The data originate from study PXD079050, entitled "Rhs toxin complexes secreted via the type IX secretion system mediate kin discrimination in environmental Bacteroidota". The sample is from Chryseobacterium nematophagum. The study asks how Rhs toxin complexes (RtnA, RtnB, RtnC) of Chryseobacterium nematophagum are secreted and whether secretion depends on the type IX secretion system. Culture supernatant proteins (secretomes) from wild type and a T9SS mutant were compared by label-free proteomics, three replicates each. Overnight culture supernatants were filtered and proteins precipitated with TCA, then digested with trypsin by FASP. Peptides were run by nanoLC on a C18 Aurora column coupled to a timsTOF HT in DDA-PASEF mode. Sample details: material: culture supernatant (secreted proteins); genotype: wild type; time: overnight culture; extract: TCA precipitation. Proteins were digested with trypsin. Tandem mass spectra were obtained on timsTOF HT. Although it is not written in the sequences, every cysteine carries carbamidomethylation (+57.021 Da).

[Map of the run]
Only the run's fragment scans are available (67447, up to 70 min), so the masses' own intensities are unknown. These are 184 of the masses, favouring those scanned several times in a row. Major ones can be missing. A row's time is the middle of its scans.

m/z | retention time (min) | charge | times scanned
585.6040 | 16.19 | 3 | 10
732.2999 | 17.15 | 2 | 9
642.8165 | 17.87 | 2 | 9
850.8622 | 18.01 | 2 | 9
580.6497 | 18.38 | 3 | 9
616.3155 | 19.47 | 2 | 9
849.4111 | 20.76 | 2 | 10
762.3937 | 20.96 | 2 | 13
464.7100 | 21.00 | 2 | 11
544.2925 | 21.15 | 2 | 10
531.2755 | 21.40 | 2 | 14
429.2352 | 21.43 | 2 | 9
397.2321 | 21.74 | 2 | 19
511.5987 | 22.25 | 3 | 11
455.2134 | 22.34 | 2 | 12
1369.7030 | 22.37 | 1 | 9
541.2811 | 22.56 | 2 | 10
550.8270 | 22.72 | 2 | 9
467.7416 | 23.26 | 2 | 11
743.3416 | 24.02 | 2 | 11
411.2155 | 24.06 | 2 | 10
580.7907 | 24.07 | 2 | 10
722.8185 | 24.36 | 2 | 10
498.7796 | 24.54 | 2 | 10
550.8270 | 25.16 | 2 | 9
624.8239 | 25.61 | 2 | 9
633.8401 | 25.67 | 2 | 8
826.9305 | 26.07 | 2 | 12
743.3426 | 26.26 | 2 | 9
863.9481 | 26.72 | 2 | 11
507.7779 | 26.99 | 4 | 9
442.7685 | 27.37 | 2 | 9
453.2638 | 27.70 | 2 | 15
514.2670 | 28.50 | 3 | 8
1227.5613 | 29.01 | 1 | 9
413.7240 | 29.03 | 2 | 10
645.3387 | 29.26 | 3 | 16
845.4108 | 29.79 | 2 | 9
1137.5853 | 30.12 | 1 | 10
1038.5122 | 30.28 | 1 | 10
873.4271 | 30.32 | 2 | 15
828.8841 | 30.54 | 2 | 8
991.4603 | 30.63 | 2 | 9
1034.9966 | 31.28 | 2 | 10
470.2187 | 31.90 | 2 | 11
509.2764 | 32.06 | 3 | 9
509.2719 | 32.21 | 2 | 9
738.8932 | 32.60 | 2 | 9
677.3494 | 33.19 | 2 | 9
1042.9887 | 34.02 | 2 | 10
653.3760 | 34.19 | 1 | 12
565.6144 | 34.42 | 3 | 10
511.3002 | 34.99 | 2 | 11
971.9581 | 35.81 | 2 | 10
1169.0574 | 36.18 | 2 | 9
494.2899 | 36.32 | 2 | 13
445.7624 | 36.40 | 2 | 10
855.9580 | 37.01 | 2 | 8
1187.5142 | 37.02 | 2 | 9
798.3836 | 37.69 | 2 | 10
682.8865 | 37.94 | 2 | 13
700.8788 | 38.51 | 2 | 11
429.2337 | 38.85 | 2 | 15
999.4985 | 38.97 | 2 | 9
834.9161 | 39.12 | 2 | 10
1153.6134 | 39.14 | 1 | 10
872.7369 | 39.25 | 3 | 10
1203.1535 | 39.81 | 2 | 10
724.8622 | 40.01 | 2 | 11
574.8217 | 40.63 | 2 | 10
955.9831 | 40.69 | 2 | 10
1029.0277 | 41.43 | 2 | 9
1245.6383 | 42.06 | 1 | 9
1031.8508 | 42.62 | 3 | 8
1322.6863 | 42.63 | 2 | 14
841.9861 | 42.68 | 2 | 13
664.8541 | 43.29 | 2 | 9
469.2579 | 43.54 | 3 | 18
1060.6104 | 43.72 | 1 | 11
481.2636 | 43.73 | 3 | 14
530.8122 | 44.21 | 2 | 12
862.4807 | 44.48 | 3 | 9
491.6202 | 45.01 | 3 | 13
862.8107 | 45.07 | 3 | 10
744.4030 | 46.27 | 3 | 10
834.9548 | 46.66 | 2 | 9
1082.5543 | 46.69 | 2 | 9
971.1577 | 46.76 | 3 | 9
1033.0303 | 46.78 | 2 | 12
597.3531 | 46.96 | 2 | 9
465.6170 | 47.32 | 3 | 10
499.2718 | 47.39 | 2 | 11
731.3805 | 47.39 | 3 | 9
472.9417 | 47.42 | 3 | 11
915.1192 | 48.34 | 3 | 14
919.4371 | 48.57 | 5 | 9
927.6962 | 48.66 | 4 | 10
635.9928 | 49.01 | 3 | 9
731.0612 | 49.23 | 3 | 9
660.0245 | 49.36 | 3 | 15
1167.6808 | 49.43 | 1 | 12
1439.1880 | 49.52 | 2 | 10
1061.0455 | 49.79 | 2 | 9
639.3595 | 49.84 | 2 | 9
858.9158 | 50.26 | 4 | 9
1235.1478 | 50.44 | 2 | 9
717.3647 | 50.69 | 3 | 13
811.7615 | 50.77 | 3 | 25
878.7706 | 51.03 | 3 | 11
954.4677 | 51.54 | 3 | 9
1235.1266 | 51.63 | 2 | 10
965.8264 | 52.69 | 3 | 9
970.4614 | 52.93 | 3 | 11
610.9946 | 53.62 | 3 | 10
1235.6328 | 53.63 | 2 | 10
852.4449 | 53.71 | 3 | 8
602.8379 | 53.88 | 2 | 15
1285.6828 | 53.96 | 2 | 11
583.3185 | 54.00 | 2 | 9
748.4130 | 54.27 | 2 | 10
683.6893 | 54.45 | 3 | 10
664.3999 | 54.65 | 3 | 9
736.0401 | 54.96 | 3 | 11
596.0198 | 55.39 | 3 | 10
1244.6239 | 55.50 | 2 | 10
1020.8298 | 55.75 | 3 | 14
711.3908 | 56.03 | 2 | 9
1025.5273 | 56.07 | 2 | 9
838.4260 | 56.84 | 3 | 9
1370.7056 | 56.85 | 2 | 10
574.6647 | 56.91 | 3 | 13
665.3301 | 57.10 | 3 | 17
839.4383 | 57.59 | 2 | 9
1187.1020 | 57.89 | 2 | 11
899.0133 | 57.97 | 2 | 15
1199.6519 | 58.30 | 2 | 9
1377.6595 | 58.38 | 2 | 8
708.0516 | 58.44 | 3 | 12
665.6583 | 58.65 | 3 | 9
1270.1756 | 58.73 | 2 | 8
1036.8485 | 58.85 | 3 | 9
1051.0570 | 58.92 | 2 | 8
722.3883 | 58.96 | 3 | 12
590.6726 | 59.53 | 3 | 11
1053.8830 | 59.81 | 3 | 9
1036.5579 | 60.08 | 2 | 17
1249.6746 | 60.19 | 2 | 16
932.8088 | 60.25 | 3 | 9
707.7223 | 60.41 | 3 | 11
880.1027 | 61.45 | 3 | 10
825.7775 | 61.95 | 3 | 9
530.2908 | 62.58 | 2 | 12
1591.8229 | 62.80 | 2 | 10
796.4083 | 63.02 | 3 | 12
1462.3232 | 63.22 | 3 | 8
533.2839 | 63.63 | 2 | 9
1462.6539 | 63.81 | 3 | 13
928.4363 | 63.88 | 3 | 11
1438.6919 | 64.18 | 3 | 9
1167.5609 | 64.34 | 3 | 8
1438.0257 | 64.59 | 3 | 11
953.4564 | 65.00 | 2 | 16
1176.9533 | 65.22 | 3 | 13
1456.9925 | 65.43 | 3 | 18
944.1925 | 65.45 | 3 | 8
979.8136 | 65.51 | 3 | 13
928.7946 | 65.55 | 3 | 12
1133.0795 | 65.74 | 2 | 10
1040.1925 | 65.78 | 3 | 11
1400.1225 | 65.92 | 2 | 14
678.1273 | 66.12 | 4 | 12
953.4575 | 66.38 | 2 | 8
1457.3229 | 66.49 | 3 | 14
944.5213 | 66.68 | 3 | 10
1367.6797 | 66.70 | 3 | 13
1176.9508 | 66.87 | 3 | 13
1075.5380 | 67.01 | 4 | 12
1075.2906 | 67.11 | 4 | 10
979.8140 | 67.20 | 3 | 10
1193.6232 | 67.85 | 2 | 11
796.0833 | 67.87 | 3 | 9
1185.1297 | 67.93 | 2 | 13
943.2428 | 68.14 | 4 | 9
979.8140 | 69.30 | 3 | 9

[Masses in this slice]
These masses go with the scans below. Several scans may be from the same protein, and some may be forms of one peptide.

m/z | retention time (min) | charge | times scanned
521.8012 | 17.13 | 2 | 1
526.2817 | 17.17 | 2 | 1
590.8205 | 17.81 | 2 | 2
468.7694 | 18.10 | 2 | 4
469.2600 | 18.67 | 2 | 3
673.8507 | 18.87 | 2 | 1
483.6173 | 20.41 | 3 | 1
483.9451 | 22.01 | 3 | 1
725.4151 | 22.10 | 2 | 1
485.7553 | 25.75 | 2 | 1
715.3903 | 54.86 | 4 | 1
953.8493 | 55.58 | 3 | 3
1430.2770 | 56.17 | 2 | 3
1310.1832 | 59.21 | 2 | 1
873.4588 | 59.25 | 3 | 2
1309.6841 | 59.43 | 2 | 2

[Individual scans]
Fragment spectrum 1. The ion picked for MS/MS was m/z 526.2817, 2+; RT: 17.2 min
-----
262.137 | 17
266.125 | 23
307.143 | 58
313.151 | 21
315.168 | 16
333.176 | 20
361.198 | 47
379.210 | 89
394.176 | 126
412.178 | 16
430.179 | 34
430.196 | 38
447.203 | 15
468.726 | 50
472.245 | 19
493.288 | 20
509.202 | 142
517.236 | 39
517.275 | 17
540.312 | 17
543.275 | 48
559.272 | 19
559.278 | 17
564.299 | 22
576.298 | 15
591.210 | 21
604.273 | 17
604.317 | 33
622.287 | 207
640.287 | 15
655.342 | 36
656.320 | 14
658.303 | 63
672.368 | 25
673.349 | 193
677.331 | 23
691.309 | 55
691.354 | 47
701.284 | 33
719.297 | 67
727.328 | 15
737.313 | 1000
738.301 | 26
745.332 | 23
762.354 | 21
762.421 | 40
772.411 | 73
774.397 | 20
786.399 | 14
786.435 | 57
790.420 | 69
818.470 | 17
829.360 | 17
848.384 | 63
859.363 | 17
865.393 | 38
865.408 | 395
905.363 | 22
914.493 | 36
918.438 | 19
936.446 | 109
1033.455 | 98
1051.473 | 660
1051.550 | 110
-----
Hits:
#1 HQIPQSVKD, probability 0.99
Peak annotations:
mz,ion
673.349,y6
1051.550,precursor
379.210,b3
772.411,b7-H2O
790.420,b7
786.435,y7
361.198,b3-H2O
691.354,b6
762.421,a7
655.342,y6-H2O
914.493,y8
604.317,b5
266.125,b2
559.272,y5-NH3
262.137,y2
517.275,precursor-H2O++
576.298,y5
656.320,y6-NH3

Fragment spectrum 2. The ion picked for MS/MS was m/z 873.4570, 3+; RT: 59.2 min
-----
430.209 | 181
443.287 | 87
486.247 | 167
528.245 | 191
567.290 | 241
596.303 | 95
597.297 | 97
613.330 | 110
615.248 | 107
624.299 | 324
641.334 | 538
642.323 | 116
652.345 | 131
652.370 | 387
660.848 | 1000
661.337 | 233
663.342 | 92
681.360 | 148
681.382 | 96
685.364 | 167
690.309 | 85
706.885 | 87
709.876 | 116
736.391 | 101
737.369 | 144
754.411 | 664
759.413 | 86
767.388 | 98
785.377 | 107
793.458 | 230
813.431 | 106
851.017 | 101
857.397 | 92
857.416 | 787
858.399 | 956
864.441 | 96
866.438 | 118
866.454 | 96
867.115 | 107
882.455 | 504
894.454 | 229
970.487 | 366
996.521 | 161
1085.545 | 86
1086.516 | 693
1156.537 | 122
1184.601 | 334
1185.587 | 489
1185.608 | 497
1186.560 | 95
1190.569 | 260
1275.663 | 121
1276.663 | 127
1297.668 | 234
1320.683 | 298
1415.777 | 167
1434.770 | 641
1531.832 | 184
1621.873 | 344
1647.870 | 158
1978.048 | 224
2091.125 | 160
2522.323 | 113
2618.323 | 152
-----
Hits:
#1 NLNDALIQNPNLLVDIPCN(+0.98)ELPK, probability 0.75
Peak annotations:
mz,ion
858.399,y7
1086.516,y9
754.411,b7
641.334,b6
882.455,b8
1185.587,y10
652.370,internal PNLLVD
624.299,b6-NH3
1320.683,b12
1190.569,b11-NH3
1978.048,y17
528.245,b5
486.247,y8++
1415.777,b13-H2O
996.521,b9
2091.125,y18
1647.870,b15
737.369,b7-NH3
613.330,a6
615.248,internal PCN(+0.98)EL
736.391,b7-H2O
864.441,b8-H2O

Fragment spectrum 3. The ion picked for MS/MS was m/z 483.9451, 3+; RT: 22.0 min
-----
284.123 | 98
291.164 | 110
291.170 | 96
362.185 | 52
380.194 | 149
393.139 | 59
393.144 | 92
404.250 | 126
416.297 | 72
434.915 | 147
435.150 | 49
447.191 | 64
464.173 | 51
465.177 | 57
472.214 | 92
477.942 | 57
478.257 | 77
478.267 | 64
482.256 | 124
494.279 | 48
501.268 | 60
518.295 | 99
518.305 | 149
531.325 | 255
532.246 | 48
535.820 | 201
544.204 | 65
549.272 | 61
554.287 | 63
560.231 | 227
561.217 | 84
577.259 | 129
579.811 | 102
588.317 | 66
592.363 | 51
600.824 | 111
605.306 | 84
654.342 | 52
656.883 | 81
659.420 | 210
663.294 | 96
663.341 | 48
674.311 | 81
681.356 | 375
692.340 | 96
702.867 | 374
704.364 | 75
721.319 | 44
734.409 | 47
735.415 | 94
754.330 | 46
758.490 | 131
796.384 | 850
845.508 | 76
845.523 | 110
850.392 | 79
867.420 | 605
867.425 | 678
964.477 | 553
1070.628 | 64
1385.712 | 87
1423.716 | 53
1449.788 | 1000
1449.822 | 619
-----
Hits:
#1 HQ(+0.98)IPQSVKDKLR, probability 0.99
Peak annotations:
mz,ion
1449.822,precursor
531.325,y4
659.420,y5
535.820,y9++
380.194,b3
758.490,y6
845.523,y7
692.340,b6
605.306,b5
656.883,y11++
416.297,y3
478.267,precursor-NH3+++
1070.628,y9
477.942,precursor-H2O+++
362.185,b3-H2O
592.363,y10++

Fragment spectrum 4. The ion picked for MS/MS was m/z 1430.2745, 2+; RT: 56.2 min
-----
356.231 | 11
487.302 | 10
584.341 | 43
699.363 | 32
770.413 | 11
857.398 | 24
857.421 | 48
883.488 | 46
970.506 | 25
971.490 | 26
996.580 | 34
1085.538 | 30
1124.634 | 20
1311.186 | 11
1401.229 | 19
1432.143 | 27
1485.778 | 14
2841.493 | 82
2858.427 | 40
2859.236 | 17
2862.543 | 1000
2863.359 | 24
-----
Hits:
#1 IKNLN(+0.98)DALIQNPNLLVDIPCNELPK, probability 0.85
Peak annotations:
mz,ion
857.421,y7
883.488,b8
584.341,b5
996.580,b9
699.363,b6
1085.538,y9
970.506,y8
1124.634,b10
356.231,b3
770.413,b7

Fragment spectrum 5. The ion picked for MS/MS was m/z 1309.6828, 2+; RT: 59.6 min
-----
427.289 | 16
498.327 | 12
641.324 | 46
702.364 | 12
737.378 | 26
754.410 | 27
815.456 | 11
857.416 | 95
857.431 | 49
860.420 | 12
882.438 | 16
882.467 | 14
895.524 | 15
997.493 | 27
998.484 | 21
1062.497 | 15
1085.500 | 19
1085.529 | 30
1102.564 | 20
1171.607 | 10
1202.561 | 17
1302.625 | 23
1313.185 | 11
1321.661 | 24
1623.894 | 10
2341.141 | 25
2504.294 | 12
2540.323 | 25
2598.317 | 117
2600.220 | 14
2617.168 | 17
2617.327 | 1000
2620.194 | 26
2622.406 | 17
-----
Hits:
#1 NLNDALIQN(+0.98)PNLLVDIPCNELPK, probability 0.80
#2 NLNDALIQ(+0.98)NPNLLVDIPCNELPK, probability 0.05
The doubt is over which residue is modified.
Peak annotations for the leading candidate:
mz,ion
857.416,y7
641.324,b6
1085.529,y9
997.493,b9
754.410,b7
737.378,b7-NH3
1321.661,b12
882.467,b8
2504.294,y22

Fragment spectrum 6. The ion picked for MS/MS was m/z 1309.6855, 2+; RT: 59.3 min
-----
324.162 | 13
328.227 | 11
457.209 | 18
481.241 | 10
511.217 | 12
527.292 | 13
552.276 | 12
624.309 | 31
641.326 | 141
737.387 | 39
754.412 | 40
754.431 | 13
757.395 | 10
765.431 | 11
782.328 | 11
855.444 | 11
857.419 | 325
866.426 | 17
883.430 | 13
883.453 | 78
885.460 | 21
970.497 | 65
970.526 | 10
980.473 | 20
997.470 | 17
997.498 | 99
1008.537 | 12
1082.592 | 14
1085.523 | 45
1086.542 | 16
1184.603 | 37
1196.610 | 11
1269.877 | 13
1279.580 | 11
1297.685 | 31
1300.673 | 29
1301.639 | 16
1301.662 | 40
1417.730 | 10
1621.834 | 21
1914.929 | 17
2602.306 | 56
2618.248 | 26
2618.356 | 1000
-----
Compared with scan 4, the neutral mass is about 241.18 Da lighter. Recurring here: that scan's y7, y8 and y9. Moved by the same mass: scan 4's b10 to 883.453 (b8 here).
Hits:
#1 NLNDALIQ(+0.98)NPNLLVDIPCNELPK, probability 0.90
Peak annotations:
mz,ion
2618.356,precursor
857.419,y7
641.326,b6
997.498,b9
883.453,b8
970.497,y8
1085.523,y9
754.412,b7
737.387,b7-NH3
1184.603,y10
624.309,b6-NH3
1297.685,y11
1300.673,precursor-H2O++
980.473,b9-NH3
457.209,b4
866.426,b8-NH3
324.162,b3-H2O
511.217,b5-NH3
1417.730,b13-NH3

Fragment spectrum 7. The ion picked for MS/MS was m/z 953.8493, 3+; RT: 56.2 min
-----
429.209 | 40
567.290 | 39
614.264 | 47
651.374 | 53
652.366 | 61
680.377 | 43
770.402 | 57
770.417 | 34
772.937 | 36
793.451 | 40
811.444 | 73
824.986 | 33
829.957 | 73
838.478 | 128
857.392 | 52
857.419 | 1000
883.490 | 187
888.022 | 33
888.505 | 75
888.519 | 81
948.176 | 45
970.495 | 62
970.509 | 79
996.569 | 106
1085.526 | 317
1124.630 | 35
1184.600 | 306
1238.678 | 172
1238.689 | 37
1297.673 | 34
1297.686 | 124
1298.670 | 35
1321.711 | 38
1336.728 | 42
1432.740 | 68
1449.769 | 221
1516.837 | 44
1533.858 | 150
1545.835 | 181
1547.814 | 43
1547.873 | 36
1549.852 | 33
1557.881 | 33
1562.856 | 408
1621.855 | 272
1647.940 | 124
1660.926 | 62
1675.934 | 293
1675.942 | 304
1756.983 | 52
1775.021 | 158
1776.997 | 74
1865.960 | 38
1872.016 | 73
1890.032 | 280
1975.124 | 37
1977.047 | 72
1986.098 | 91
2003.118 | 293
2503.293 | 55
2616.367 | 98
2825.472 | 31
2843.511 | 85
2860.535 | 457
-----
The same neutral mass as scan 4, in a different charge state and at about the same time. Shared peaks include scan 4's b7, b8, b9, b10, y7, y8 and y9.
Hits:
#1 IKNLN(+0.98)DALIQNPNLLVDIPCNELPK, probability 0.50
#2 IKN(+0.98)LNDALIQNPNLLVDIPCNELPK, probability 0.40
The doubt is over which residue is modified.
Peak annotations for the leading candidate:
mz,ion
857.419,y7
1562.856,b14
1085.526,y9
1184.600,y10
1675.934,b15
2003.118,b18
1890.032,b17
1621.855,y14
1449.769,b13
883.490,b8
1545.835,b14-NH3
1238.678,b11
1775.021,b16
838.478,b15++
1297.686,y11
1647.940,a15
996.569,b9
2616.367,b23
1986.098,b18-NH3
970.509,y8
811.444,y14++
1872.016,b17-H2O
829.957,b15-NH3++
1977.047,y17
1432.740,b13-NH3
652.366,internal PNLLVD
770.402,b7
2503.293,b22
1756.983,b16-H2O
614.264,internal PCNEL
948.176,precursor-NH3+++
429.209,y7++
1975.124,a18
772.937,b14-H2O++
1124.630,b10
888.022,b16++

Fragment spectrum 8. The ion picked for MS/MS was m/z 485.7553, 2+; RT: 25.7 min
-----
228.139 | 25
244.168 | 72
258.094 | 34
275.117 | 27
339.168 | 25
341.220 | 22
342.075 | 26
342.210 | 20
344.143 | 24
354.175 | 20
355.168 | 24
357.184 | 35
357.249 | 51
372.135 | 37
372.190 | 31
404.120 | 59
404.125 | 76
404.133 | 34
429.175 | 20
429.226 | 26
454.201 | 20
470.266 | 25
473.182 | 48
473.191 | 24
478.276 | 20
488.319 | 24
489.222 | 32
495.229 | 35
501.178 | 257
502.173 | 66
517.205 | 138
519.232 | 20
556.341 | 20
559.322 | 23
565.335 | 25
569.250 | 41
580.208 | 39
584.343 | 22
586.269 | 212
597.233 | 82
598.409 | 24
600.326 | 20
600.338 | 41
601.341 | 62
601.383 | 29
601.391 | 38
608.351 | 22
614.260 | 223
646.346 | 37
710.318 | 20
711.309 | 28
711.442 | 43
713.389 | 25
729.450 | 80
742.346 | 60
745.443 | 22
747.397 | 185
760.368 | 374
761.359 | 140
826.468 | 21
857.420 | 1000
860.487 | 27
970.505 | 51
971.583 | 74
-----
Hits:
#1 IPCNELPK, probability 0.98
Peak annotations:
mz,ion
857.420,y7
760.368,y6
501.178,internal PCNE
614.260,b5
586.269,a5
517.205,internal CNEL
597.233,b5-NH3
404.125,internal CNE
244.168,y2
742.346,y6-H2O
357.249,y3
970.505,precursor
600.338,y5
372.135,internal PCN
710.318,b6-NH3

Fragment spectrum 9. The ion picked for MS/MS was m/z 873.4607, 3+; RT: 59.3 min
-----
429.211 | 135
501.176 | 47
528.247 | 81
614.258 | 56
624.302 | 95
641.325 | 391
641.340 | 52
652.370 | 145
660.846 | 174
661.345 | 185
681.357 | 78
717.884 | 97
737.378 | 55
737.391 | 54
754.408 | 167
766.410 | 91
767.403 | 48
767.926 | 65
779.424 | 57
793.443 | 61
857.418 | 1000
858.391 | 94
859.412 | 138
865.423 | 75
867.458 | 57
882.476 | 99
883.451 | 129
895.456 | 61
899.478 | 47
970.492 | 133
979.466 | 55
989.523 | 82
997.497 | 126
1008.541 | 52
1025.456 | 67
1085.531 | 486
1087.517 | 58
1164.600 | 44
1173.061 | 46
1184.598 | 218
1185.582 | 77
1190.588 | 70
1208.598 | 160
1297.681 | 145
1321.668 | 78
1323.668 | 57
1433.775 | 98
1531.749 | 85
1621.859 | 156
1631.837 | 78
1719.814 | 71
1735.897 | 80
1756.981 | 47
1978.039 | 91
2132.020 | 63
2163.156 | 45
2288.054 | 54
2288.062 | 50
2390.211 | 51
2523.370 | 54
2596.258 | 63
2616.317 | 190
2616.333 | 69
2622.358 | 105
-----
The same neutral mass as scan 6, at another charge and at about the same time. Recurring here: scan 6's b7, b8, b9, y7, y8, y9, y10 and y11.
Hits:
#1 NLNDALIQ(+0.98)NPNLLVDIPCNELPK, probability 0.90
#2 NLNDALIQN(+0.98)PNLLVDIPCNELPK, probability 0.10
The doubt is over which residue is modified.
Peak annotations for the leading candidate:
mz,ion
857.418,y7
1085.531,y9
641.325,b6
1184.598,y10
754.408,b7
1208.598,b11
1621.859,y14
652.370,internal PNLLVD
1297.681,y11
429.211,y7++
970.492,y8
883.451,b8
997.497,b9
624.302,b6-NH3
1978.039,y17
989.523,y17++
528.247,b5
1735.897,y15
1631.837,b15-NH3
1321.668,b12
1190.588,b11-H2O
867.458,precursor-H2O+++
614.258,internal PCNEL
737.378,b7-NH3
501.176,internal PCNE

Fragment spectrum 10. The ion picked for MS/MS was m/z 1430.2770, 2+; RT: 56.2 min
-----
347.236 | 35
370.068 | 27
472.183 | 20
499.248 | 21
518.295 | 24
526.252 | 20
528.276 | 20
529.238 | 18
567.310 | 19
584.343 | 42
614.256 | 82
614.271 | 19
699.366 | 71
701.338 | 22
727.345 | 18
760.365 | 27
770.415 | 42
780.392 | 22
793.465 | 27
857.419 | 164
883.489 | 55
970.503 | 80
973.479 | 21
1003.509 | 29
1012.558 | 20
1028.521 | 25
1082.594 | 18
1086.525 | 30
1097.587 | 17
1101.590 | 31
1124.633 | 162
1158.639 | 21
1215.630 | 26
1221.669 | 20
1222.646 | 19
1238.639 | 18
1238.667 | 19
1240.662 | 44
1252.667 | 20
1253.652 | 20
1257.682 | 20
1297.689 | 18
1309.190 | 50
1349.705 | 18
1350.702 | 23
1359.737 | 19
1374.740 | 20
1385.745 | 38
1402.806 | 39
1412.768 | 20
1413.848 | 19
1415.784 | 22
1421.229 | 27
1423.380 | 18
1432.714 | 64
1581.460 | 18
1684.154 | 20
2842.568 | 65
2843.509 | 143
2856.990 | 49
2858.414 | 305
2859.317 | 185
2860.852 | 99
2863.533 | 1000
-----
The same precursor as scan 4 and at about the same time. Recurring here: that scan's b5, b6, b7, b8, b10, y7 and y8.
Hits:
#1 IKNLN(+0.98)DALIQNPNLLVDIPCNELPK, probability 0.55
#2 IKN(+0.98)LNDALIQNPNLLVDIPCNELPK, probability 0.25
The doubt is over which residue is modified.
Peak annotations for the leading candidate:
mz,ion
857.419,y7
1124.633,b10
970.503,y8
699.366,b6
883.489,b8
770.415,b7
584.343,b5
760.365,y6
1221.669,b11-NH3
1252.667,y22++
567.310,b5-NH3
1238.667,b11
1297.689,y11

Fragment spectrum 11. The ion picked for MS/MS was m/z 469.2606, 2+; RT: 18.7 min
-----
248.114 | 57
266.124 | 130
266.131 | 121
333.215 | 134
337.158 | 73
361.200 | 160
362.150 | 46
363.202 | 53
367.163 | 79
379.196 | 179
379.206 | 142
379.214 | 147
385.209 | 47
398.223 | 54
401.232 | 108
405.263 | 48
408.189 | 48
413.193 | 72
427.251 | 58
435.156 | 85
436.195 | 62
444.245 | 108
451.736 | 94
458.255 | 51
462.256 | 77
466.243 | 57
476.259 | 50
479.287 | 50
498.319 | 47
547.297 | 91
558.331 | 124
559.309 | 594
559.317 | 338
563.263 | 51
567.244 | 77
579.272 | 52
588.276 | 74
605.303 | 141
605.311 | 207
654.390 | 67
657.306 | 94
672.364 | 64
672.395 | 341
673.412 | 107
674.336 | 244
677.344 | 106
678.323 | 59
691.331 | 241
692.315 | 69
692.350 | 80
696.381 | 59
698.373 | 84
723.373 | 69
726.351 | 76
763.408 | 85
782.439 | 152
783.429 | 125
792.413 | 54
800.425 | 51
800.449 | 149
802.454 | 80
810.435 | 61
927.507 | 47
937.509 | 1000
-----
Against scan 1, this peptide measures about 114.04 Da lighter. Shared peaks include scan 1's b2 and b3. Shifted by that mass: that scan's y5 to 462.256 (y4 here), y6 to 559.309 (y5 here), y7 to 672.395 (y6 here), y8 to 800.449 (y7 here).
Hits:
#1 HQIPQ(+0.98)SVK, probability 0.99
Peak annotations:
mz,ion
937.509,precursor
559.309,y5
672.395,y6
674.336,b6-H2O
361.200,b3-H2O
782.439,y7-H2O
800.449,y7
379.206,b3
605.303,b5
333.215,y3
266.124,b2
783.429,y7-NH3
444.245,y4-H2O
462.256,y4
588.276,b5-NH3
654.390,y6-H2O
248.114,b2-H2O
458.255,b4-H2O
476.259,b4

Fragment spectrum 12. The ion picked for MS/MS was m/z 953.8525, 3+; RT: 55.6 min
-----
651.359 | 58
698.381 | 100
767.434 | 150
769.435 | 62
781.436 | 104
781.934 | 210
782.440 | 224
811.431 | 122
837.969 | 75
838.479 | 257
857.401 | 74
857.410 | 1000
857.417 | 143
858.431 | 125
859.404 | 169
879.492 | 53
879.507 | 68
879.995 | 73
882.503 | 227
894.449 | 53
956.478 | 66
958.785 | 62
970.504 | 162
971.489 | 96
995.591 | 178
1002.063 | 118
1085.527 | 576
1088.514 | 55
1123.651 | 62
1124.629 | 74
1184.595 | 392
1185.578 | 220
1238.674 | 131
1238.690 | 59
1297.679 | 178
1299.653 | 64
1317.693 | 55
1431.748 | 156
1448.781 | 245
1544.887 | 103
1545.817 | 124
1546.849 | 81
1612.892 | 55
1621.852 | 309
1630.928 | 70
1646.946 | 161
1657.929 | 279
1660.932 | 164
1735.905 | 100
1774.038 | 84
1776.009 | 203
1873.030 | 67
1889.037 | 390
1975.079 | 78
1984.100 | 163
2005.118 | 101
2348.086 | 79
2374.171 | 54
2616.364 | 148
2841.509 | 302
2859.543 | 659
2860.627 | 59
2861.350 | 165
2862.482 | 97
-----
Same neutral mass as scan 4, in a different charge state. A modification may sit on another residue here, which would move the fragments between the two sites. Recurring here: scan 4's b10, y7, y8 and y9.
Hits:
#1 IKNLNDALIQ(+0.98)NPNLLVDIPCNELPK, probability 0.70
#2 IKNLNDALIQNPNLLVDIPCNELPK with an M+1 precursor, probability 0.15
#3 IKNLNDALIQN(+0.98)PNLLVDIPCNELPK, probability 0.10
Peak annotations for the leading candidate:
mz,ion
1085.527,y9
1184.595,y10
1621.852,y14
1657.929,b15-H2O
838.479,b15++
882.503,b8
782.440,b14++ iso1
781.934,b14++
1297.679,y11
995.591,b9
970.504,y8
1431.748,b13-H2O
2616.364,b23
857.417,y7
1238.674,b11
1545.817,b14-NH3
811.431,y14++
1002.063,b18++
698.381,b6
1735.905,y15
1124.629,b10
879.995,b16-NH3++ iso1
2374.171,y21-NH3
879.492,b16-NH3++

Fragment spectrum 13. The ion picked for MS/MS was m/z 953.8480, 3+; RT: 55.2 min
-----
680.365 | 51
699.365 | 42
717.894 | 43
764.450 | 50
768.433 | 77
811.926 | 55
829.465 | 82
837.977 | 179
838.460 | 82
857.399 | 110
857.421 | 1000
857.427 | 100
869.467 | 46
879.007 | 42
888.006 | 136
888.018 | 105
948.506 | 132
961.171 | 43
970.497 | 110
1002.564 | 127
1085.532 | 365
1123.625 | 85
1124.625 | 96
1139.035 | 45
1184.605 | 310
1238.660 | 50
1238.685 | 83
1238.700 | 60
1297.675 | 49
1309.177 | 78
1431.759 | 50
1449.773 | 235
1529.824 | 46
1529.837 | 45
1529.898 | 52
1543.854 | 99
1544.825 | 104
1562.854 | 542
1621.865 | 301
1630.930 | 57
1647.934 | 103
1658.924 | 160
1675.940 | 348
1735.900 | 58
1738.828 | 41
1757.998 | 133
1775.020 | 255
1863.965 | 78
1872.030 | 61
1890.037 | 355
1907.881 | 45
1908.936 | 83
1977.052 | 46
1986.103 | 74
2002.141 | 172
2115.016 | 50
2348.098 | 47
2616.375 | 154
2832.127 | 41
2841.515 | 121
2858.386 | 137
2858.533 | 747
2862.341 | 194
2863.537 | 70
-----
Same neutral mass as scan 4, in a different charge state. Shared peaks include scan 4's b6, b10, y7, y8 and y9.
Hits:
#1 IKNLN(+0.98)DALIQNPNLLVDIPCNELPK, probability 0.50
#2 IKN(+0.98)LNDALIQNPNLLVDIPCNELPK, probability 0.45
The doubt is over which residue is modified.
Peak annotations for the leading candidate:
mz,ion
857.421,y7
1562.854,b14
1085.532,y9
1890.037,b17
1675.940,b15
1184.605,y10
1621.865,y14
1775.020,b16
1449.773,b13
1658.924,b15-NH3
2616.375,b23
888.006,b16++
1757.998,b16-NH3
970.497,y8
1544.825,b14-H2O
1124.625,b10
1238.685,b11
829.465,b15-H2O++
1863.965,y16
1986.103,b18-NH3
1872.030,b17-H2O
1735.900,y15
1431.759,b13-H2O
1297.675,y11
1977.052,y17
699.365,b6
879.007,b16-H2O++

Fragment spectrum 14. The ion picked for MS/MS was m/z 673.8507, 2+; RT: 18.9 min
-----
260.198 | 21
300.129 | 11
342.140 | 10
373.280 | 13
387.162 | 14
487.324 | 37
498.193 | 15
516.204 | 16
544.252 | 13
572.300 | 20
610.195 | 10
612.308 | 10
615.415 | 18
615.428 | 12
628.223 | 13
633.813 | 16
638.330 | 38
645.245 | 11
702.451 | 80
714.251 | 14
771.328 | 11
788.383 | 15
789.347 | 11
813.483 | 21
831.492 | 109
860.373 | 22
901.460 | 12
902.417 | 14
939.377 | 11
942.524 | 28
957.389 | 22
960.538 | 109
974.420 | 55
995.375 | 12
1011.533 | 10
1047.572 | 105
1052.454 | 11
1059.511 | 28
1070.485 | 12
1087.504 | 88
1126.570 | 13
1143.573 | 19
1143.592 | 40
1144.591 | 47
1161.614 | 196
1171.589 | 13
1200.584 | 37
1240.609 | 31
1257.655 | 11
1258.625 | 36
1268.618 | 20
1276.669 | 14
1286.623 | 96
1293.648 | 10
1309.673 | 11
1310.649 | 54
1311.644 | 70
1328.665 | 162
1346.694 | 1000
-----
Hits:
#1 ANNSEESKNIIK, probability 0.99
Peak annotations:
mz,ion
1346.694,precursor
1161.614,y10
960.538,y8
831.492,y7
1047.572,y9
1087.504,b10
702.451,y6
974.420,b9
1144.591,y10-NH3
1143.592,y10-H2O
638.330,y11++
1200.584,b11
487.324,y4
1258.625,y11-NH3
1059.511,a10
942.524,y8-H2O
860.373,b8
957.389,b9-NH3
813.483,y7-H2O
260.198,y2
572.300,y10-H2O++
615.415,y5
516.204,b5
498.193,b5-H2O
387.162,b4
628.223,b6-NH3
373.280,y3
544.252,b10++
1070.485,b10-NH3
300.129,b3
645.245,b6
1257.655,y11-H2O

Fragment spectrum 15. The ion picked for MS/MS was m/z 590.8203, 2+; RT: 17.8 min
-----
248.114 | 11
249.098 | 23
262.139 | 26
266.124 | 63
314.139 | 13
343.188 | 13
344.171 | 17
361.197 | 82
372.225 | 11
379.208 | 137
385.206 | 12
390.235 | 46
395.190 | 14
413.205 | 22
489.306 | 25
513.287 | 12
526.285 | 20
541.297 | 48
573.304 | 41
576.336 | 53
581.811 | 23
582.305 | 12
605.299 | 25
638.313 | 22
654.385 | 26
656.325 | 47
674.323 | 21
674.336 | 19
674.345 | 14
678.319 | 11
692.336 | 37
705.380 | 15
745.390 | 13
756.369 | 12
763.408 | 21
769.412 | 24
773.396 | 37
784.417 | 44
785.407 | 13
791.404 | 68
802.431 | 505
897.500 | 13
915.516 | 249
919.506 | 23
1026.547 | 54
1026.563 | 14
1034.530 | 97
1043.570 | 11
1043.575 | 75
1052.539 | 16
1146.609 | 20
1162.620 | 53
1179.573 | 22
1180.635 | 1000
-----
Relative to scan 11, the neutral mass is about 243.12 Da heavier. Recurring here: that scan's b2, b3 and b5. Shifted by that mass: scan 11's y3 to 576.336 (y5 here), y4 to 705.380 (y6 here), y5 to 802.431 (y7 here), y6 to 915.516 (y8 here), y7 to 1043.575 (y9 here).
Hits:
#1 HQIPQ(+0.98)SVKDK, probability 0.99
Peak annotations:
mz,ion
1180.635,precursor
802.431,y7
915.516,y8
379.208,b3
1034.530,b9
361.197,b3-H2O
1043.575,y9
791.404,b7
266.124,b2
1026.547,y9-NH3
576.336,y5
541.297,internal PQ(+0.98)SVK
656.325,internal PQ(+0.98)SVKD
390.235,y3
784.417,y7-H2O
692.336,b6
773.396,b7-H2O
262.139,y2
605.299,b5
489.306,y4
919.506,b8
249.098,b2-NH3
581.811,precursor-H2O++
413.205,internal PQ(+0.98)SV
674.323,b6-H2O
763.408,a7
705.380,y6
785.407,y7-NH3
897.500,y8-H2O
582.305,precursor-NH3++
513.287,y9-H2O++
372.225,y3-H2O
248.114,b2-H2O

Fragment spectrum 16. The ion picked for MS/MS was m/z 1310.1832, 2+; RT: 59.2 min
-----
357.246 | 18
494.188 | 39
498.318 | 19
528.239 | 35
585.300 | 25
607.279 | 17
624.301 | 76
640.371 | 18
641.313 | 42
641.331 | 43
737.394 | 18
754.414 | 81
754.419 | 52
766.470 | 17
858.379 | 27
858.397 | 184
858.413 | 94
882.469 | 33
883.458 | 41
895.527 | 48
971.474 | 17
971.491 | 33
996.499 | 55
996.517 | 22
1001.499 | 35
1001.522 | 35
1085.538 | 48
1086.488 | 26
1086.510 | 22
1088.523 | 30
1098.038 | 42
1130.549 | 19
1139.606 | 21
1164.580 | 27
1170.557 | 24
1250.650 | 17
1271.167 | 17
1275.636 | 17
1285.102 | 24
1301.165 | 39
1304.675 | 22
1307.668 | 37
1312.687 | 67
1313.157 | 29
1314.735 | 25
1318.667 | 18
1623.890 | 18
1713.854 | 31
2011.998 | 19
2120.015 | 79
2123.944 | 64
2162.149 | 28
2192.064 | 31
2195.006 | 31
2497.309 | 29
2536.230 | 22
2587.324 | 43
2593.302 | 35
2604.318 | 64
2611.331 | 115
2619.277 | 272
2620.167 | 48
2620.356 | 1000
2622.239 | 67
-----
Hits:
#1 NLNDALIQNPNLLVDIPCN(+0.98)ELPK with an M+1 precursor, probability 0.85
Peak annotations:
mz,ion
858.397,y7
754.414,b7
624.301,b6-NH3
641.331,b6
1301.165,precursor-NH3++
528.239,b5
971.491,y8
882.469,b8
2162.149,y19
996.517,b9
1086.510,y9
737.394,b7-NH3
357.246,y3

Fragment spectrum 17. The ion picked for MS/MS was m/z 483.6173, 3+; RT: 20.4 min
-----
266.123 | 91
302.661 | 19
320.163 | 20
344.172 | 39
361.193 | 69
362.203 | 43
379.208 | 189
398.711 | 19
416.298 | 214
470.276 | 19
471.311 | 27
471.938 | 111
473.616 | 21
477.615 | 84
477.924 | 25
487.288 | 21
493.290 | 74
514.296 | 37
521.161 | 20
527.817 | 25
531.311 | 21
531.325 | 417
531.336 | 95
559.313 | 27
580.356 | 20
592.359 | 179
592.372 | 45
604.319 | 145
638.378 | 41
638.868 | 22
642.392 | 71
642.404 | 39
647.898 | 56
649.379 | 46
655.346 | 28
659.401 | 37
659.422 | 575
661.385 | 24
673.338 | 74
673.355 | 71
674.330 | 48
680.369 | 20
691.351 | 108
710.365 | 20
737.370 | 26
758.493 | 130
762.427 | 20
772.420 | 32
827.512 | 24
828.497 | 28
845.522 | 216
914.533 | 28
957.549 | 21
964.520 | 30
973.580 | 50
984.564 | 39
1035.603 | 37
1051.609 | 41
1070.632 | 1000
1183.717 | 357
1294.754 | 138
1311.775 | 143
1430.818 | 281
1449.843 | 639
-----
Against scan 3, this peptide measures about 0.98 Da lighter. The peaks in common include scan 3's y3, y4, y5, y6, y7, y9 and y10++. Moved by the same mass: scan 3's b3 to 379.208, b5 to 604.319, b6 to 691.351.
Hits:
#1 HQIPQSVKDKLR, probability 0.99
Peak annotations:
mz,ion
1070.632,y9
659.422,y5
531.325,y4
1183.717,y10
845.522,y7
416.298,y3
379.208,b3
592.359,y10++
604.319,b5
1311.775,y11
1294.754,y11-NH3
758.493,y6
691.351,b6
266.123,b2
477.615,precursor-H2O+++
673.338,b6-H2O
642.392,y5-NH3
973.580,y8
674.330,b6-NH3
514.296,y4-NH3
828.497,y7-NH3
827.512,y7-H2O
487.288,y8++
302.661,b5++

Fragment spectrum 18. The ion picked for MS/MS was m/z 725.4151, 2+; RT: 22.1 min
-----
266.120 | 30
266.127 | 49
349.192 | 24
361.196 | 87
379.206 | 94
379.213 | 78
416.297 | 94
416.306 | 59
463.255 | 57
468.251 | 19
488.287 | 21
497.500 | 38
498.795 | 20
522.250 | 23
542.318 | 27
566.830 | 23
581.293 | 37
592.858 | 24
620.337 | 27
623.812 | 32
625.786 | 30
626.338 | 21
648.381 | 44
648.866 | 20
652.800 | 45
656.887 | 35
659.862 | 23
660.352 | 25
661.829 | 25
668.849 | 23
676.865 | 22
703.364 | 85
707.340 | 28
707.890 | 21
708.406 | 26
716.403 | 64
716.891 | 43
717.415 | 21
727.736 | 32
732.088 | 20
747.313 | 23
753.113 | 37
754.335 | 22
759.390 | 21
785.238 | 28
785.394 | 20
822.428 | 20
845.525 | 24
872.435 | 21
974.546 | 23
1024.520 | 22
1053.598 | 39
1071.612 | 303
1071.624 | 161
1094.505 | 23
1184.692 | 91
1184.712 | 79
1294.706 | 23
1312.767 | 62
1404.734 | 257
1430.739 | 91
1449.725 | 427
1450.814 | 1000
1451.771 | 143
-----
The same neutral mass as scan 3, in a different charge state and at about the same time. A modification may sit on another residue here, which would move the fragments between the two sites. Shared peaks include scan 3's y3, y7 and y11++.
Hits:
#1 HQIPQ(+0.98)SVKDKLR, probability 0.98
Peak annotations:
mz,ion
1071.612,y9
379.206,b3
416.297,y3
1184.692,y10
361.196,b3-H2O
716.403,precursor-H2O++
1312.767,y11
266.127,b2
648.381,y11-NH3++
716.891,precursor-NH3++
1053.598,y9-H2O
656.887,y11++
592.858,y10++
845.525,y7
974.546,y8

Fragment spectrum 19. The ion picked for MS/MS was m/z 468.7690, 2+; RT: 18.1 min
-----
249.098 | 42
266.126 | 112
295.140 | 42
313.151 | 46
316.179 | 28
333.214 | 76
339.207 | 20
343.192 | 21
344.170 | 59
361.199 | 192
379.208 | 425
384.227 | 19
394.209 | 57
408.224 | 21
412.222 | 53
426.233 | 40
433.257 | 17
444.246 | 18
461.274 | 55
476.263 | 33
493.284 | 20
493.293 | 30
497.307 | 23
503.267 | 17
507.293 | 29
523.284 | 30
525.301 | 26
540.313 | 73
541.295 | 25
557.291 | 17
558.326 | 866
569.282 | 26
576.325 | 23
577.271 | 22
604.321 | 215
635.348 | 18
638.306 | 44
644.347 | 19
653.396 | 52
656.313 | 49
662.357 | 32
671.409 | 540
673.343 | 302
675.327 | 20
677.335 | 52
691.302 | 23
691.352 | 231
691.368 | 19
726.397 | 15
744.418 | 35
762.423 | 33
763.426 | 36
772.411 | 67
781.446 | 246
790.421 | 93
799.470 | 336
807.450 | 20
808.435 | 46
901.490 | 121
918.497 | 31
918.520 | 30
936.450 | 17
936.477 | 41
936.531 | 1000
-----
Compared with scan 11, the neutral mass is about 0.98 Da lighter. The peaks in common include scan 11's b2, b3, b4 and y3. Moved by the same mass: scan 11's b5 to 604.321, y4 to 461.274, y5 to 558.326, y6 to 671.409, y7 to 799.470.
Hits:
#1 HQIPQSVK, probability 0.99
Peak annotations:
mz,ion
936.531,precursor
558.326,y5
671.409,y6
379.208,b3
799.470,y7
673.343,b6-H2O
691.352,b6
604.321,b5
361.199,b3-H2O
266.126,b2
790.421,b7
333.214,y3
540.313,y5-H2O
772.411,b7-H2O
461.274,y4
412.222,internal PQSV
653.396,y6-H2O
313.151,internal PQS
295.140,internal PQS-H2O
249.098,b2-NH3
426.233,internal IPQS
762.423,a7
476.263,b4
541.295,y5-NH3
576.325,a5
444.246,y4-NH3

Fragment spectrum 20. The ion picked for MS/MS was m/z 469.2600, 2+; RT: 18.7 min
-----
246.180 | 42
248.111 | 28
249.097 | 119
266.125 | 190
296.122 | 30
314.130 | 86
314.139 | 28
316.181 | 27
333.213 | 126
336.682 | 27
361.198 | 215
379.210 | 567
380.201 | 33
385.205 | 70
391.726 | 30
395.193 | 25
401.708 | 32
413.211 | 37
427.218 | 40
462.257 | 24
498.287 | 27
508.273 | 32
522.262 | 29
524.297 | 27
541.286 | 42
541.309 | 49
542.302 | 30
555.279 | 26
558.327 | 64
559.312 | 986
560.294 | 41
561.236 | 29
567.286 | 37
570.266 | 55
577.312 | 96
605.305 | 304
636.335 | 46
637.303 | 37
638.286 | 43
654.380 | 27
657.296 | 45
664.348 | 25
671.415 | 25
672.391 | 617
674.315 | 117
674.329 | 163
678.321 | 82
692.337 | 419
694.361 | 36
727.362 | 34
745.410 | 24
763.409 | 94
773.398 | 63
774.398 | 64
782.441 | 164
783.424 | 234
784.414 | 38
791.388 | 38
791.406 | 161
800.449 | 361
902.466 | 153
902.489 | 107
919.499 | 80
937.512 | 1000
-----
The same precursor as scan 11 and at about the same time. Shared peaks include that scan's b2, b3, b5, y3, y4, y5, y6 and y7.
Hits:
#1 HQIPQ(+0.98)SVK, probability 0.99
Peak annotations:
mz,ion
937.512,precursor
559.312,y5
672.391,y6
379.210,b3
692.337,b6
800.449,y7
605.305,b5
783.424,y7-NH3
361.198,b3-H2O
266.125,b2
782.441,y7-H2O
674.329,b6-H2O
791.406,b7
333.213,y3
249.097,b2-NH3
577.312,a5
763.409,a7
773.398,b7-H2O
246.180,y2
427.218,internal IPQ(+0.98)S
391.726,y7-H2O++
248.111,b2-H2O
654.380,y6-H2O
462.257,y4

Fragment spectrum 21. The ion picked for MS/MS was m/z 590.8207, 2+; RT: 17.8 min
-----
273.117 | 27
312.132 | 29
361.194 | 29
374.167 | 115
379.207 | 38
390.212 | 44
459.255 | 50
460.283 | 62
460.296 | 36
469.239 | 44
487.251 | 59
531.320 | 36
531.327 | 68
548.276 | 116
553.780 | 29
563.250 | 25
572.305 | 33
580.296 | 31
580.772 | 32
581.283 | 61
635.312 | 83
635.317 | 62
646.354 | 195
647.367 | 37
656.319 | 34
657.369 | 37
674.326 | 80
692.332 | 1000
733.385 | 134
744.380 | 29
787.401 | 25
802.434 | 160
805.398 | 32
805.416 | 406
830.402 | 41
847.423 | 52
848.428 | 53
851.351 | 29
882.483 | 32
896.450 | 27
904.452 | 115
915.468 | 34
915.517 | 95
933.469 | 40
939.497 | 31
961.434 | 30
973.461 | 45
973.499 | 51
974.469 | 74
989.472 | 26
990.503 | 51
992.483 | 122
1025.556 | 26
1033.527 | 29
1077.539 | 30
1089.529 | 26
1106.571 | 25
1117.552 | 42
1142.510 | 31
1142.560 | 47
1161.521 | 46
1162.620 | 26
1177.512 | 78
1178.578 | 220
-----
The same neutral mass and time as scan 15, whose b3, b6, y7 and y8 are here too. So this is probably the same peptide, though this scan can't settle it alone.
Hits: no confident match

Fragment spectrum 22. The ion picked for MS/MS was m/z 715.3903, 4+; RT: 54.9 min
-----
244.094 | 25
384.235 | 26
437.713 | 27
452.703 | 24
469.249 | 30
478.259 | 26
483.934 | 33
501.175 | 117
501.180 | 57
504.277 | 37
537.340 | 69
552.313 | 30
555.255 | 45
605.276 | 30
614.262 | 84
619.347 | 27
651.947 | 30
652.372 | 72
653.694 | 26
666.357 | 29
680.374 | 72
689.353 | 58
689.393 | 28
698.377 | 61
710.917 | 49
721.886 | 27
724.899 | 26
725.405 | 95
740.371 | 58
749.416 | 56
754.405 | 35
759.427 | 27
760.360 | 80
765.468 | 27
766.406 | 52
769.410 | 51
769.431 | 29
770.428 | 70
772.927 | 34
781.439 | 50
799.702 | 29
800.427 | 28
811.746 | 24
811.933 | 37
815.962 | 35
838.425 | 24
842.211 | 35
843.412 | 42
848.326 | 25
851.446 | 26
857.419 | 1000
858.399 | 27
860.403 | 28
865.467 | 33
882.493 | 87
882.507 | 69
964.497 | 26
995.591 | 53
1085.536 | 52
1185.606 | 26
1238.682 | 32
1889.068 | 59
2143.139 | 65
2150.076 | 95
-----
Against scan 4, the neutral mass is about 1.00 Da lighter. The peaks in common include that scan's y7 and y9. Shifted by that mass: that scan's b6 to 698.377, b7 to 769.410, b9 to 995.591.
Hits:
#1 IKNLNDALIQNPNLLVDIPCNELPK, probability 0.90
Peak annotations:
mz,ion
857.419,y7
501.175,internal PCNE
614.262,internal PCNEL
760.360,y6
680.374,b6-H2O
537.340,internal PNLLV
882.507,b8
2143.139,y19-H2O
698.377,b6
1889.068,b17
995.591,b9
1085.536,y9
769.410,b7
781.439,b14++
754.405,y13-NH3++
772.927,b14-NH3++
865.467,b8-NH3
619.347,b11++
724.899,b13++
244.094,internal NE

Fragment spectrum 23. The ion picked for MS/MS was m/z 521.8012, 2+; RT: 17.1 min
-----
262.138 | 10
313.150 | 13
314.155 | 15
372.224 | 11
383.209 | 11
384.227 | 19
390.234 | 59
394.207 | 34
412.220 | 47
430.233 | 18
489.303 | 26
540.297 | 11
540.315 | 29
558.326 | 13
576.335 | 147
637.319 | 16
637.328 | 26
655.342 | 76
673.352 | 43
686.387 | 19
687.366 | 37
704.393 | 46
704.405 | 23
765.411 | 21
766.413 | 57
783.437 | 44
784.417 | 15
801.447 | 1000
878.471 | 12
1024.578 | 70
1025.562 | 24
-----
Against scan 15, the neutral mass is about 138.04 Da lighter. Shared peaks include that scan's y2, y3, y4 and y5.
Hits:
#1 QIPQSVKDK, probability 0.99
Peak annotations:
mz,ion
801.447,y7
576.335,y5
655.342,internal PQSVKD
390.234,y3
412.220,internal PQSV
704.393,y6
783.437,y7-H2O
687.366,y6-NH3
540.315,internal PQSVK
489.303,y4
686.387,y6-H2O
784.417,y7-NH3
558.326,y5-H2O
313.150,internal PQS
878.471,b8-H2O
372.224,y3-H2O
262.138,y2

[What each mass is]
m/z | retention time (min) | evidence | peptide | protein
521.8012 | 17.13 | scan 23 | QIPQSVKDK | Uncharacterized protein (A0A3M7L8Y0)
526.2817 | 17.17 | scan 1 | HQIPQSVKD | Uncharacterized protein (A0A3M7L8Y0)
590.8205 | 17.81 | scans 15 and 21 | HQIPQ(+0.98)SVKDK | Uncharacterized protein (A0A3M7L8Y0)
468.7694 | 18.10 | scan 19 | HQIPQSVK | Uncharacterized protein (A0A3M7L8Y0)
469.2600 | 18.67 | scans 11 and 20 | HQIPQ(+0.98)SVK | Uncharacterized protein (A0A3M7L8Y0)
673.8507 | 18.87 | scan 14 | ANNSEESKNIIK | Uncharacterized protein (A0A3M7L8Y0)
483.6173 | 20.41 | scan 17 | HQIPQSVKDKLR | Uncharacterized protein (A0A3M7L8Y0)
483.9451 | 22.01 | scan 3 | HQ(+0.98)IPQSVKDKLR | Uncharacterized protein (A0A3M7L8Y0)
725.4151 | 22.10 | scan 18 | HQIPQ(+0.98)SVKDKLR | Uncharacterized protein (A0A3M7L8Y0)
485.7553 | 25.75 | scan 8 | IPCNELPK | Uncharacterized protein (A0A3M7L8Y0)
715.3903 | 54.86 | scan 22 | IKNLNDALIQNPNLLVDIPCNELPK | Uncharacterized protein (A0A3M7L8Y0)
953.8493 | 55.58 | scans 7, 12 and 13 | IKNLNDALIQ(+0.98)NPNLLVDIPCNELPK (modification uncertain) | Uncharacterized protein (A0A3M7L8Y0)
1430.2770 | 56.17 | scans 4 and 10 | IKNLN(+0.98)DALIQNPNLLVDIPCNELPK | Uncharacterized protein (A0A3M7L8Y0)
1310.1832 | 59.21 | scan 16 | NLNDALIQNPNLLVDIPCN(+0.98)ELPK with an M+1 precursor | Uncharacterized protein (A0A3M7L8Y0)
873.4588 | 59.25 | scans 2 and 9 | NLNDALIQ(+0.98)NPNLLVDIPCNELPK (site uncertain) | Uncharacterized protein (A0A3M7L8Y0)
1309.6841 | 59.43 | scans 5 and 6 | NLNDALIQ(+0.98)NPNLLVDIPCNELPK | Uncharacterized protein (A0A3M7L8Y0)

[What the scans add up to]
- Scans 1, 3, 4, 5, 6, 7, 8, 9, 11, 12, 13, 14, 15, 16, 17, 18, 19, 20, 22 and 23: 9 peptides of Uncharacterized protein (D1632_12735, A0A3M7L8Y0). These scans cover residues 304-315, 359-383 and 390-401 of its 635 residues. Scans 2 and 10 may belong here too.